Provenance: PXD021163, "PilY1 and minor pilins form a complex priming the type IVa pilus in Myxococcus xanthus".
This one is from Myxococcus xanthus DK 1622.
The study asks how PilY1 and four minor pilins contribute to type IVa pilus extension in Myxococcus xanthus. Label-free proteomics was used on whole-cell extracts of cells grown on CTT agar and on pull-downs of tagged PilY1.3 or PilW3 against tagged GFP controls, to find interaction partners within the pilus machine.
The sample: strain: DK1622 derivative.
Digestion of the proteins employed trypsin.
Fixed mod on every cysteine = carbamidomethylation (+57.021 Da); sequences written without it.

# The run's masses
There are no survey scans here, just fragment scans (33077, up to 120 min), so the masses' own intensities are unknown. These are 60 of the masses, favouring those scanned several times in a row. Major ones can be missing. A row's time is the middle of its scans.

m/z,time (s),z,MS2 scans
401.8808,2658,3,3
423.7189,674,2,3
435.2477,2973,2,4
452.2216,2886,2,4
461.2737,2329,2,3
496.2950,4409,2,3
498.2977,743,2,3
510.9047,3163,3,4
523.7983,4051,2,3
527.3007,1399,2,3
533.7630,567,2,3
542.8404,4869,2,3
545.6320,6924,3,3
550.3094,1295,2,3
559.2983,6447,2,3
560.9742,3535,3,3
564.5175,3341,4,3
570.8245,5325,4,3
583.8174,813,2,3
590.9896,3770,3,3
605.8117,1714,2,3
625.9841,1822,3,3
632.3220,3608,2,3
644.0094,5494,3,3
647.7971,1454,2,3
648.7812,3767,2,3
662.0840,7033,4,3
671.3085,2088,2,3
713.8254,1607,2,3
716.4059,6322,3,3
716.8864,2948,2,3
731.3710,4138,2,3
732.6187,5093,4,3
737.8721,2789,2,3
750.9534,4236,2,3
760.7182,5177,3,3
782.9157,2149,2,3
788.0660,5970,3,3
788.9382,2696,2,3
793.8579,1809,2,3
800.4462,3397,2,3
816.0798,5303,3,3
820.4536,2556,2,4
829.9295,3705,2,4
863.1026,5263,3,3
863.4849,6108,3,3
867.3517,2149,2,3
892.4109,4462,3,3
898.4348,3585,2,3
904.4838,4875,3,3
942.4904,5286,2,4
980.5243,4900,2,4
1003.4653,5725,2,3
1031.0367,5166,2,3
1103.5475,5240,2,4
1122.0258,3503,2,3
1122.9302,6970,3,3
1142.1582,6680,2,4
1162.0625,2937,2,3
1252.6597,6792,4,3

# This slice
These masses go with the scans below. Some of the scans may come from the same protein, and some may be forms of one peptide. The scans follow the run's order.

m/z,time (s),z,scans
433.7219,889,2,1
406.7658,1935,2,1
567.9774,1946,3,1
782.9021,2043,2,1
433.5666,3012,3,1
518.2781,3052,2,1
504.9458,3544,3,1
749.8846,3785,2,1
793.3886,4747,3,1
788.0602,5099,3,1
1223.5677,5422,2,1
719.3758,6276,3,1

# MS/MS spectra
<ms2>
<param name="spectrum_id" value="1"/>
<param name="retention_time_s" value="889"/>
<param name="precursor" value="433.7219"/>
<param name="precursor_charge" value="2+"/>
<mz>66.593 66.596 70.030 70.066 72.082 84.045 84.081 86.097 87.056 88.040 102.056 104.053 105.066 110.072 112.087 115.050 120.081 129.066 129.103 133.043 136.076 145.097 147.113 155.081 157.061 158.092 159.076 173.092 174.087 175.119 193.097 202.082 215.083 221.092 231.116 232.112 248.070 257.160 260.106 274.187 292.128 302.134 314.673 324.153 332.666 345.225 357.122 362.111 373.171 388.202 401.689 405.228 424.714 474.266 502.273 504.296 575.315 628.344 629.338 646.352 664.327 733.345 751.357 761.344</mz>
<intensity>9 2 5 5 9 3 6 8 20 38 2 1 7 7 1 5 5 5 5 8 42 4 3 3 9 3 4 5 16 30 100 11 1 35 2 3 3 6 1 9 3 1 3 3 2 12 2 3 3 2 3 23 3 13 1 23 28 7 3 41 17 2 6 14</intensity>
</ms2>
Peak assignments: 175.12 y1, 274.19 y2, 345.23 y3, 474.27 y4, 575.32 y5, 646.35 y6, 221.09 b2, 292.13 b3, 158.09 y1-NH3, 257.16 y2-NH3, 628.34 y6-H2O, 314.67 y6-H2O^2, 193.10 a2, 424.71 prec-H2O^2, 145.10 int(AT-CO), 155.08 int(AT-H2O), 173.09 int(AT), 302.13 int(ATE), 373.17 int(ATEA), 72.08 Imm-V, 84.05 Imm-E-H2O, 102.06 Imm-E, 112.09 Imm-R-NH3, 136.08 Imm-Y
Candidate sequences:
1. GYATEAVR	99%
Protein: Acetyltransferase, GNAT family (MXAN_5306, Q1D1L6)
Likely interfering peptide: NSCVMVR/2 at m/z 433.20, with 202.08 b2, 362.11 b3, 405.23 y3, 504.30 y4, 664.33 y5, 751.36 y6

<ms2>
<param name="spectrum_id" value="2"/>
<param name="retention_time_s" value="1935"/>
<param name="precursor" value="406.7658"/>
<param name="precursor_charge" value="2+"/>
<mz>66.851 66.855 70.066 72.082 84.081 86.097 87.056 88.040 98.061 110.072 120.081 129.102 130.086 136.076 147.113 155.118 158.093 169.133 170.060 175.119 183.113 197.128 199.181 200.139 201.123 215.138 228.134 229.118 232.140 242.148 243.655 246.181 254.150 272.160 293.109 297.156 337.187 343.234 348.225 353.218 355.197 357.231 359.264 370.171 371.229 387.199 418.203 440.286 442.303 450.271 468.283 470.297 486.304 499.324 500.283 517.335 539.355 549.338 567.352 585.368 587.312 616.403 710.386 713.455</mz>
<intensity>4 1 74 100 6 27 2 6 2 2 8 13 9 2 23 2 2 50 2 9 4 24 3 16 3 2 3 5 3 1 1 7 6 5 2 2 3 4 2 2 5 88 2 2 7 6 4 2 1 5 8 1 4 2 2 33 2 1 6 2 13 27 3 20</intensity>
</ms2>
Peak assignments: 147.11 y1, 246.18 y2, 359.26 y3, 517.34 y5, 616.40 y6, 713.46 y7, 357.23 y7^2, 197.13 b2, 353.22 b4, 567.35 b6, 129.10 y1-H2O, 130.09 y1-NH3, 442.30 y4-H2O, 499.32 y5-H2O, 348.23 y7-H2O^2, 549.34 b6-H2O, 169.13 a2, 539.36 a6, 215.14 int(TL), 254.15 int(PVG), 272.16 int(GTL), 355.20 int(PVGT), 371.23 int(VGTL), 468.28 int(PVGTL), 70.07 Imm-P, 72.08 Imm-V, 84.08 Imm-K-NH3, 86.10 Imm-L/I
Candidate sequences:
1. VPVGTLVK	99%
Protein: GTPase Obg (obg, Q1DC95)

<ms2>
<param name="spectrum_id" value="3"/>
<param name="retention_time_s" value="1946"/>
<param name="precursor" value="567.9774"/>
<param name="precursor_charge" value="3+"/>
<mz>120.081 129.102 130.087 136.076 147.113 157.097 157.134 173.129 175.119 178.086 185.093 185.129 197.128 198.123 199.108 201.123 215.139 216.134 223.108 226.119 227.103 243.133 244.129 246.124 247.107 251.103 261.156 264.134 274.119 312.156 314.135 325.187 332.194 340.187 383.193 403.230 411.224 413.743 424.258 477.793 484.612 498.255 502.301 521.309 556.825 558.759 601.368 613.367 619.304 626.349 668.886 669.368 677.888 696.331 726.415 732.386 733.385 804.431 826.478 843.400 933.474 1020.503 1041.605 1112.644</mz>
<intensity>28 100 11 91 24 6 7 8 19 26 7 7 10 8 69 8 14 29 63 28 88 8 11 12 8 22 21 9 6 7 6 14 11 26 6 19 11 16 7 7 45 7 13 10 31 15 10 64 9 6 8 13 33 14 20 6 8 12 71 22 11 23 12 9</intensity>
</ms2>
Peak assignments: 147.11 y1, 261.16 y2, 332.19 y3, 403.23 y4, 502.30 y5, 601.37 y6, 826.48 y8, 413.74 y8^2, 477.79 y9^2, 1041.61 y10, 521.31 y10^2, 1112.64 y11, 556.83 y11^2, 613.37 y12^2, 677.89 y13^2, 726.42 y14^2, 484.61 y14^3, 251.10 b2, 129.10 y1-H2O, 130.09 y1-NH3, 244.13 y2-NH3, 668.89 y13-H2O^2, 223.11 a2, 157.10 int(SP-CO), 157.13 int(LA-CO), 185.09 int(SP), 185.13 int(LA), 198.12 int(PQ-CO), 199.11 int(PE-CO), 215.14 int(EL-CO), 216.13 int(SK), 226.12 int(PQ), 227.10 int(PE), 243.13 int(EL), 314.14 int(SPE), 325.19 int(PQV), 340.19 int(PEL), 411.22 int(PELA), 424.26 int(PQVV), 498.26 int(PELAS), 626.35 int(PELASK), 136.08 Imm-Y
Candidate sequences:
1. YSPELASKPQVVAANK	99%
Protein: GTPase Obg (obg, Q1DC95)

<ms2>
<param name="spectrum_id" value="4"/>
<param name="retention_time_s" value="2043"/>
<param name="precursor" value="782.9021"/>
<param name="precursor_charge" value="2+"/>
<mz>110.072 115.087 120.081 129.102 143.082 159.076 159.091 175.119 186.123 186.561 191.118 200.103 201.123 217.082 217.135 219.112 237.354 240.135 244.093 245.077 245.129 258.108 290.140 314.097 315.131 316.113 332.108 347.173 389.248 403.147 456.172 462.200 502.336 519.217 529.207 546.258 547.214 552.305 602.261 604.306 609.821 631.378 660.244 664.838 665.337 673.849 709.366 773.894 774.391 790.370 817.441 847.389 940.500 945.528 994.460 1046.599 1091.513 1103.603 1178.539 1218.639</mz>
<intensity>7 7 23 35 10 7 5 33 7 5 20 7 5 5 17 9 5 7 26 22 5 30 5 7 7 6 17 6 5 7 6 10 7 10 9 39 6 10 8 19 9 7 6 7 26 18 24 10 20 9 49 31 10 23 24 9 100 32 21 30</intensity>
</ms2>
Peak assignments: 175.12 y1, 389.25 y3, 502.34 y4, 631.38 y5, 817.44 y7, 945.53 y8, 1046.60 y9, 1103.60 y10, 552.31 y10^2, 1218.64 y11, 609.82 y11^2, 673.85 y12^2, 709.37 y13^2, 219.11 b2, 347.17 b3, 462.20 b4, 519.22 b5, 664.84 y12-H2O^2, 665.34 y12-NH3^2, 602.26 b6-H2O, 191.12 a2, 773.89 prec-H2O^2, 774.39 prec-NH3^2, 159.08 int(GT), 186.12 int(KG), 200.10 int(AQ), 244.09 int(QD), 315.13 int(AQD), 316.11 int(GEE), 120.08 Imm-F
Candidate sequences:
1. FAQDGTKGEELTLR	99%
Protein: GTPase Obg (obg, Q1DC95)
Likely interfering peptide: AADESPFGGEGGTVDR/2 at m/z 782.85, with 143.08 b2, 258.11 b3, 604.31 y6, 790.37 y8, 847.39 y9, 994.46 y10, 1091.51 y11, 1178.54 y12

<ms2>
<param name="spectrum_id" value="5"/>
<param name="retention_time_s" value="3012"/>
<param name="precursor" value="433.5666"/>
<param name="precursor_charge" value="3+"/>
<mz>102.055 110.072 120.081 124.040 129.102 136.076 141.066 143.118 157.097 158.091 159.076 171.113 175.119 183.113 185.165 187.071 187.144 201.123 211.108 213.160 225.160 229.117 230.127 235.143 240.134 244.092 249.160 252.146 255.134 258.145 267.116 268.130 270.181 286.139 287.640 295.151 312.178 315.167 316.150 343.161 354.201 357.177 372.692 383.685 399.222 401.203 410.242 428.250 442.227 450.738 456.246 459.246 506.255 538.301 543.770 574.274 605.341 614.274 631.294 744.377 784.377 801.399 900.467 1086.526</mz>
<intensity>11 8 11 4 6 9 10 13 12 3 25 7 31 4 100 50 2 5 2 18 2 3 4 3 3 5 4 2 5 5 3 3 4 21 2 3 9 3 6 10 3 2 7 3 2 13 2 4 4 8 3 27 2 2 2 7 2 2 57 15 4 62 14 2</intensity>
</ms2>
Peak assignments: 175.12 y1, 312.18 y2, 459.25 y3, 230.13 y3^2, 574.27 y4, 287.64 y4^2, 631.29 y5, 316.15 y5^2, 744.38 y6, 372.69 y6^2, 801.40 y7, 401.20 y7^2, 900.47 y8, 450.74 y8^2, 1086.53 y10, 543.77 y10^2, 213.16 b2, 270.18 b3, 399.22 b4, 158.09 y1-NH3, 295.15 y2-NH3, 614.27 y5-NH3, 784.38 y7-NH3, 506.26 y9-H2O^2, 185.17 a2, 129.10 int(VG-CO), 143.12 int(GL-CO), 157.10 int(VG), 159.08 int(GE-CO), 171.11 int(GL), 187.07 int(GE), 201.12 int(EV-CO), 211.11 int(EV-H2O), 229.12 int(EV), 268.13 int(VGE-H2O), 286.14 int(VGE), 343.16 int(GEVG), 102.06 Imm-E, 110.07 Imm-H, 120.08 Imm-F
Candidate sequences:
1. LVGEVGLGDFHR	99%
Protein: Acetyltransferase, GNAT family (MXAN_5306, Q1D1L6)

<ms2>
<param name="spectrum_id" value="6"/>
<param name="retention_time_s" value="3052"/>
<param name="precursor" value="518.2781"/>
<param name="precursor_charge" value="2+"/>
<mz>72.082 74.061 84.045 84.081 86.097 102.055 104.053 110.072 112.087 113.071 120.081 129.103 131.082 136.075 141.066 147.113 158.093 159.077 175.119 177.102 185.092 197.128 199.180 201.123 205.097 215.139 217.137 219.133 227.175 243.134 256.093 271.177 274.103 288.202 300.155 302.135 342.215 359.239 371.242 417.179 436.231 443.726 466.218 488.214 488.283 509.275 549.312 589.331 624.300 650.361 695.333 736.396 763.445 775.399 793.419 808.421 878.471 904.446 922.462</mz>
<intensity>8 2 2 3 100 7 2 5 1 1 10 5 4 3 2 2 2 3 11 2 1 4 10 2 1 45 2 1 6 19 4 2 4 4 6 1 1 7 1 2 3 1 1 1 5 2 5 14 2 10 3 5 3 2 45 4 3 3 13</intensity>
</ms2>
Peak assignments: 175.12 y1, 288.20 y2, 359.24 y3, 488.28 y4, 589.33 y5, 736.40 y6, 793.42 y7, 922.46 y8, 243.13 b2, 300.16 b3, 158.09 y1-NH3, 271.18 y2-NH3, 342.22 y3-NH3, 904.45 y8-H2O, 215.14 a2, 509.28 prec-H2O^2, 177.10 int(GF-CO), 205.10 int(GF), 302.14 int(TEA), 74.06 Imm-T, 84.05 Imm-E-H2O, 86.10 Imm-L/I, 102.06 Imm-E, 112.09 Imm-R-NH3, 120.08 Imm-F
Candidate sequences:
1. LEGFTEALR	99%
Protein: GTPase Obg (obg, Q1DC95)
Likely interfering peptide: ASDLTIFNR/2 at m/z 518.77, with 159.08 b2, 274.10 b3, 436.23 y3, 549.31 y4, 650.36 y5, 763.45 y6, 878.47 y7

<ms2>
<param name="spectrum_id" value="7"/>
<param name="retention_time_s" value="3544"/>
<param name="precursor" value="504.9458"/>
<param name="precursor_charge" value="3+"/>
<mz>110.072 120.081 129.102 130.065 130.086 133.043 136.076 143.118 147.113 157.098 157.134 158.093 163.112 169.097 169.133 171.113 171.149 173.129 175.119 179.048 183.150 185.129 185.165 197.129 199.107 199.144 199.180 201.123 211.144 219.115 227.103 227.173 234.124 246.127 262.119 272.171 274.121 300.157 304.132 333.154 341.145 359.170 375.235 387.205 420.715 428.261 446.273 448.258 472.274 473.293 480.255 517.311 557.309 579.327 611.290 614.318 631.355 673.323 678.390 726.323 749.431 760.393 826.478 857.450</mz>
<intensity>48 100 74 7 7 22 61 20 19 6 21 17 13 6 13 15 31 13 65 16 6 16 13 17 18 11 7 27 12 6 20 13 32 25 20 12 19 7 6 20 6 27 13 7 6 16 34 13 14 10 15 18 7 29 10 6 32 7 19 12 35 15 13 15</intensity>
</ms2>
Peak assignments: 175.12 y1, 375.24 y3, 446.27 y4, 517.31 y5, 631.36 y6, 760.39 y7, 857.45 y8, 199.14 b2, 359.17 b3, 158.09 y1-NH3, 428.26 y4-H2O, 614.32 y6-NH3, 420.72 y8-NH3^2, 171.15 a2, 341.15 int(PEN), 387.21 int(CII), 133.04 Imm-C(cam)
Candidate sequences:
1. VVCIIAPENAASIR	99%
Protein: Acetyltransferase, GNAT family (MXAN_5306, Q1D1L6)
Likely interfering peptide: NFAVVAFSR/2 at m/z 505.78, with 262.12 b2, 333.15 b3, 480.26 y4, 579.33 y5, 678.39 y6, 749.43 y7

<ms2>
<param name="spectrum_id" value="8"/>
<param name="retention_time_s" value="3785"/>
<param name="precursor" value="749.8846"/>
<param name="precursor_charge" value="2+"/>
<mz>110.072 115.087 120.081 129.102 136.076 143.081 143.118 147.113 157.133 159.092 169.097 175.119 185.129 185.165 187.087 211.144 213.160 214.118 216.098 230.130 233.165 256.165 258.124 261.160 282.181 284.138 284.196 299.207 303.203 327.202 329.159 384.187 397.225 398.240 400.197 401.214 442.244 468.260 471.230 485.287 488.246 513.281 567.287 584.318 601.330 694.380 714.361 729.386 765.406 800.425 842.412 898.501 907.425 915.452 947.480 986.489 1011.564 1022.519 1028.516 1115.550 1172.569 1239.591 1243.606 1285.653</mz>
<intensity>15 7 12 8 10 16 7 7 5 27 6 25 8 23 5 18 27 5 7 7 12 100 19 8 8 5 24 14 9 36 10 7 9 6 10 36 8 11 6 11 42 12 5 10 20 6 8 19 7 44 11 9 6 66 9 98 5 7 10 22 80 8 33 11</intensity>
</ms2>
Peak assignments: 175.12 y1, 401.21 y3, 488.25 y4, 601.33 y5, 729.39 y6, 800.43 y7, 915.45 y8, 986.49 y9, 1172.57 y10, 1243.61 y11, 714.36 y13^2, 143.08 b2, 256.17 b3, 327.20 b4, 513.28 b5, 584.32 b6, 384.19 y3-NH3, 115.09 a2, 299.21 a4, 485.29 a5, 157.13 int(AL-CO), 185.13 int(AL), 230.13 int(AW-CO), 258.12 int(AW), 329.16 int(AWA), 442.24 int(ALAW), 159.09 Imm-W
Candidate sequences:
1. AALAWADAQLSPER	99%
Protein: Acetyltransferase, GNAT family (MXAN_5306, Q1D1L6)
Likely interfering peptide: KLNAQLTELSQEQADYIGVK/3 at m/z 750.07, with 147.11 y1, 303.20 y3, 694.38 y6, 898.50 b8, 1022.52 y9

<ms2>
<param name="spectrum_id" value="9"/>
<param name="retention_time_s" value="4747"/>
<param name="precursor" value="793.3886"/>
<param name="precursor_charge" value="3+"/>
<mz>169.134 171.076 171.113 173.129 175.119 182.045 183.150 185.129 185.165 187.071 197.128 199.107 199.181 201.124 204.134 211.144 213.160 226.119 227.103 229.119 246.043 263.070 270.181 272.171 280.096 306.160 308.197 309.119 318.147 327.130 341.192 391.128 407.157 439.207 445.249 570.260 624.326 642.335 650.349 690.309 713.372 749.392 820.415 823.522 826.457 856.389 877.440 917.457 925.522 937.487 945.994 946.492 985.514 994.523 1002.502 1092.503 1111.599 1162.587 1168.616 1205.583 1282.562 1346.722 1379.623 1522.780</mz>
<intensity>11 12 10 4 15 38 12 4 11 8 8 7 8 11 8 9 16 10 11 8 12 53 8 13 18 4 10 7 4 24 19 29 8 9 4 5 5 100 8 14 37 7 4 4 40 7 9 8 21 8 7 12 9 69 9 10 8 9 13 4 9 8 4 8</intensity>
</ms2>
Peak assignments: 204.13 y2, 341.19 y3, 642.34 y6, 713.37 y7, 826.46 y8, 925.52 y9, 1111.60 y10, 1168.62 y11, 1522.78 y15, 945.99 y19^2, 994.52 y20^2, 263.07 b2, 391.13 b3, 856.39 b8, 937.49 y19-NH3^2, 985.51 y20-H2O^2, 327.13 b3-CH4SO, 173.13 int(LS-CO), 183.15 int(PL-CO), 185.13 int(LA), 185.17 int(VL-CO), 199.11 int(PE-CO), 201.12 int(LS), 211.14 int(PL), 213.16 int(VL), 226.12 int(QP), 227.10 int(PE), 308.20 int(PPL), 439.21 int(PGFH), 946.49 y19^2 isotope
Candidate sequences:
1. DM[Oxidation]QPPLSAGPEAGWVLAPGFHGK	99%
Protein: Acetyltransferase, GNAT family (MXAN_5306, Q1D1L6)

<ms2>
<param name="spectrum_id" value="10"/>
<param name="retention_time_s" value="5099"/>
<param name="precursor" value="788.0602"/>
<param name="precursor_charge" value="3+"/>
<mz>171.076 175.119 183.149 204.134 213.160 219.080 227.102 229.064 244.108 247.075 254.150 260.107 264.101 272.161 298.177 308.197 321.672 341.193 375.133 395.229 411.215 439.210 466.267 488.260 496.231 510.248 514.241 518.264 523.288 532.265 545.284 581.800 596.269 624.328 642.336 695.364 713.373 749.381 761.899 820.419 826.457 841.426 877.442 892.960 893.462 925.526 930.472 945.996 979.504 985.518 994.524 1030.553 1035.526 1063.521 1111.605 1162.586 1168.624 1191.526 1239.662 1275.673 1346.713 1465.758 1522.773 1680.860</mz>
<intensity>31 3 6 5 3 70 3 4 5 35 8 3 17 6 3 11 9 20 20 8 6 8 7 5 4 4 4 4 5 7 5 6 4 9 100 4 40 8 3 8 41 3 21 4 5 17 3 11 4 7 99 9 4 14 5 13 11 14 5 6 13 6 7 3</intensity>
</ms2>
Against scan 9, the neutral mass is about 15.99 Da lighter. Recurring here: scan 9's y7, y8, y9, y10, y11, y15, y19^2 and y20^2. Moved by the same mass: scan 9's b3 to 375.13.
Peak assignments: 204.13 y2, 341.19 y3, 488.26 y4, 545.28 y5, 642.34 y6, 321.67 y6^2, 713.37 y7, 826.46 y8, 925.53 y9, 1111.61 y10, 1168.62 y11, 1239.66 y12, 1465.76 y14, 1522.77 y15, 761.90 y15^2, 1680.86 y17, 946.00 y19^2, 994.52 y20^2, 247.08 b2, 375.13 b3, 985.52 y20-H2O^2, 229.06 b2-H2O, 219.08 a2, 213.16 int(VL), 227.10 int(PE), 244.11 int(GW), 254.15 int(LSA-H2O), 260.11 int(MQ), 272.16 int(LSA), 298.18 int(PLS), 308.20 int(PPL), 395.23 int(PPLS), 439.21 int(PGFH), 466.27 int(PPLSA), 496.23 int(PGFHG), 523.29 int(PPLSAG)
Candidate sequences:
1. DMQPPLSAGPEAGWVLAPGFHGK	99%
Protein: Acetyltransferase, GNAT family (MXAN_5306, Q1D1L6)

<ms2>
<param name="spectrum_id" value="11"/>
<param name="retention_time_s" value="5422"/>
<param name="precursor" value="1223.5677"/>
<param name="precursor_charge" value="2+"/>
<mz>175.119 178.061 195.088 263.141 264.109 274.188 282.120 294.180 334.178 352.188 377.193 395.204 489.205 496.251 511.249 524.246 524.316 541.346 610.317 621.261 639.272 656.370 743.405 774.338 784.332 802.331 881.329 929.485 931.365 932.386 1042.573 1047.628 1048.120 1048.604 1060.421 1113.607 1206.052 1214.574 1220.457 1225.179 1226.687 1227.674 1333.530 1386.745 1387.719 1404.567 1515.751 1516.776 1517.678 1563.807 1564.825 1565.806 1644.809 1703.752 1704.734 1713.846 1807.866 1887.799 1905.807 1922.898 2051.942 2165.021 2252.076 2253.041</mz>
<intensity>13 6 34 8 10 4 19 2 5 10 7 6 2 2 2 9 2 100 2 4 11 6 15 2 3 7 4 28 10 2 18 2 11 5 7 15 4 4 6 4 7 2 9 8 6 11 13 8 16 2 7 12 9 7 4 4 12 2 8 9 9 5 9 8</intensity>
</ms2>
Peak assignments: 175.12 y1, 274.19 y2, 541.35 y5, 656.37 y6, 743.41 y7, 929.49 y8, 1042.57 y9, 1113.61 y10, 1226.69 y11, 1515.75 y13, 1644.81 y14, 1807.87 y15, 1922.90 y16, 2051.94 y17, 2165.02 y18, 2252.08 y19, 195.09 b2, 282.12 b3, 395.20 b4, 524.25 b5, 639.27 b6, 802.33 b7, 1060.42 b9, 1220.46 b10, 1333.53 b11, 1404.57 b12, 1703.75 b14, 1905.81 b16, 524.32 y5-NH3, 264.11 b3-H2O, 377.19 b4-H2O, 621.26 b6-H2O, 784.33 b7-H2O, 1887.80 b16-H2O, 496.25 a5, 774.34 a7, 1214.57 prec-H2O^2
Candidate sequences:
1. GHSLEDYEECLALWSDPAVVR	99%
Protein: Acetyltransferase, GNAT family (MXAN_5306, Q1D1L6)

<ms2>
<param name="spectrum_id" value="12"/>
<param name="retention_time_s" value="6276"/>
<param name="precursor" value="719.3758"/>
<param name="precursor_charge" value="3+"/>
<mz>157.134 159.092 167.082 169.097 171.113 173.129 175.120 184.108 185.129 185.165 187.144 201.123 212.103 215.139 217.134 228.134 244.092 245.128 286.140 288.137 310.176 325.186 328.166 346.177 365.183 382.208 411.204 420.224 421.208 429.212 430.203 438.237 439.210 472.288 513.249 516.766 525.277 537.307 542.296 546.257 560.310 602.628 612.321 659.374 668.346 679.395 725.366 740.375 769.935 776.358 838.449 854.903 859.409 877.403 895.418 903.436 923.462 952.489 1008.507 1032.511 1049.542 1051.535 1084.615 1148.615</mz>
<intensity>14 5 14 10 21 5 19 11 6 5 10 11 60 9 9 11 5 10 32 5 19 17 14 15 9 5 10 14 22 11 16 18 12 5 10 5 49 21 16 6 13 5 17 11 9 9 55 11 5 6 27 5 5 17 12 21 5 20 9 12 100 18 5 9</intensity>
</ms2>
Peak assignments: 310.18 y2, 438.24 y3, 537.31 y4, 668.35 y5, 725.37 y6, 838.45 y7, 952.49 y8, 1049.54 y9, 525.28 y9^2, 1148.62 y10, 171.11 b2, 286.14 b3, 546.26 b5, 895.42 b8, 1008.51 b9, 420.22 y3-H2O, 421.21 y3-NH3, 1032.51 y9-NH3, 516.77 y9-NH3^2, 776.36 b7-H2O, 877.40 b8-H2O, 184.11 int(PN-CO), 187.14 int(TL-CO), 212.10 int(PN), 215.14 int(TL), 217.13 int(PF-CO), 228.13 int(NL), 245.13 int(PF), 288.14 int(GMV), 325.19 int(PNL), 328.17 int(PFT-H2O), 346.18 int(PFT), 382.21 int(PNLG), 513.25 int(PNLGM), 560.31 int(PFTTL), 612.32 int(PNLGMV), 659.37 int(PFTTLV)
Candidate sequences:
1. VADYPFTTLVPNLGMVQYK	99%
Protein: GTPase Obg (obg, Q1DC95)

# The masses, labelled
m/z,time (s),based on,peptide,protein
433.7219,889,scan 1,GYATEAVR,"Acetyltransferase, GNAT family (Q1D1L6)"
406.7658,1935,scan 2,VPVGTLVK,obg
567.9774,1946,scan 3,YSPELASKPQVVAANK,obg
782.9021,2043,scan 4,FAQDGTKGEELTLR,obg
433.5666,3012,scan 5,LVGEVGLGDFHR,"Acetyltransferase, GNAT family (Q1D1L6)"
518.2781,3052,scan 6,LEGFTEALR,obg
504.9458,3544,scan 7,VVCIIAPENAASIR,"Acetyltransferase, GNAT family (Q1D1L6)"
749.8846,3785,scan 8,AALAWADAQLSPER,"Acetyltransferase, GNAT family (Q1D1L6)"
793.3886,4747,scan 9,DM[Oxidation]QPPLSAGPEAGWVLAPGFHGK,"Acetyltransferase, GNAT family (Q1D1L6)"
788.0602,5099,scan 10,DMQPPLSAGPEAGWVLAPGFHGK,"Acetyltransferase, GNAT family (Q1D1L6)"
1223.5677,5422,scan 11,GHSLEDYEECLALWSDPAVVR,"Acetyltransferase, GNAT family (Q1D1L6)"
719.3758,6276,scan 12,VADYPFTTLVPNLGMVQYK,obg

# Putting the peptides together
- Scans 1, 5, 7, 8, 9, 10 and 11: 6 peptides of Acetyltransferase, GNAT family (MXAN_5306, Q1D1L6). These scans cover residues 18-38 and 79-149 of its 182 residues.
- Scans 2, 3, 4, 6 and 12: 5 peptides of GTPase Obg (obg, Q1DC95). These scans cover residues 90-97, 140-153, 186-204, 270-285 and 295-303 of its 485 residues.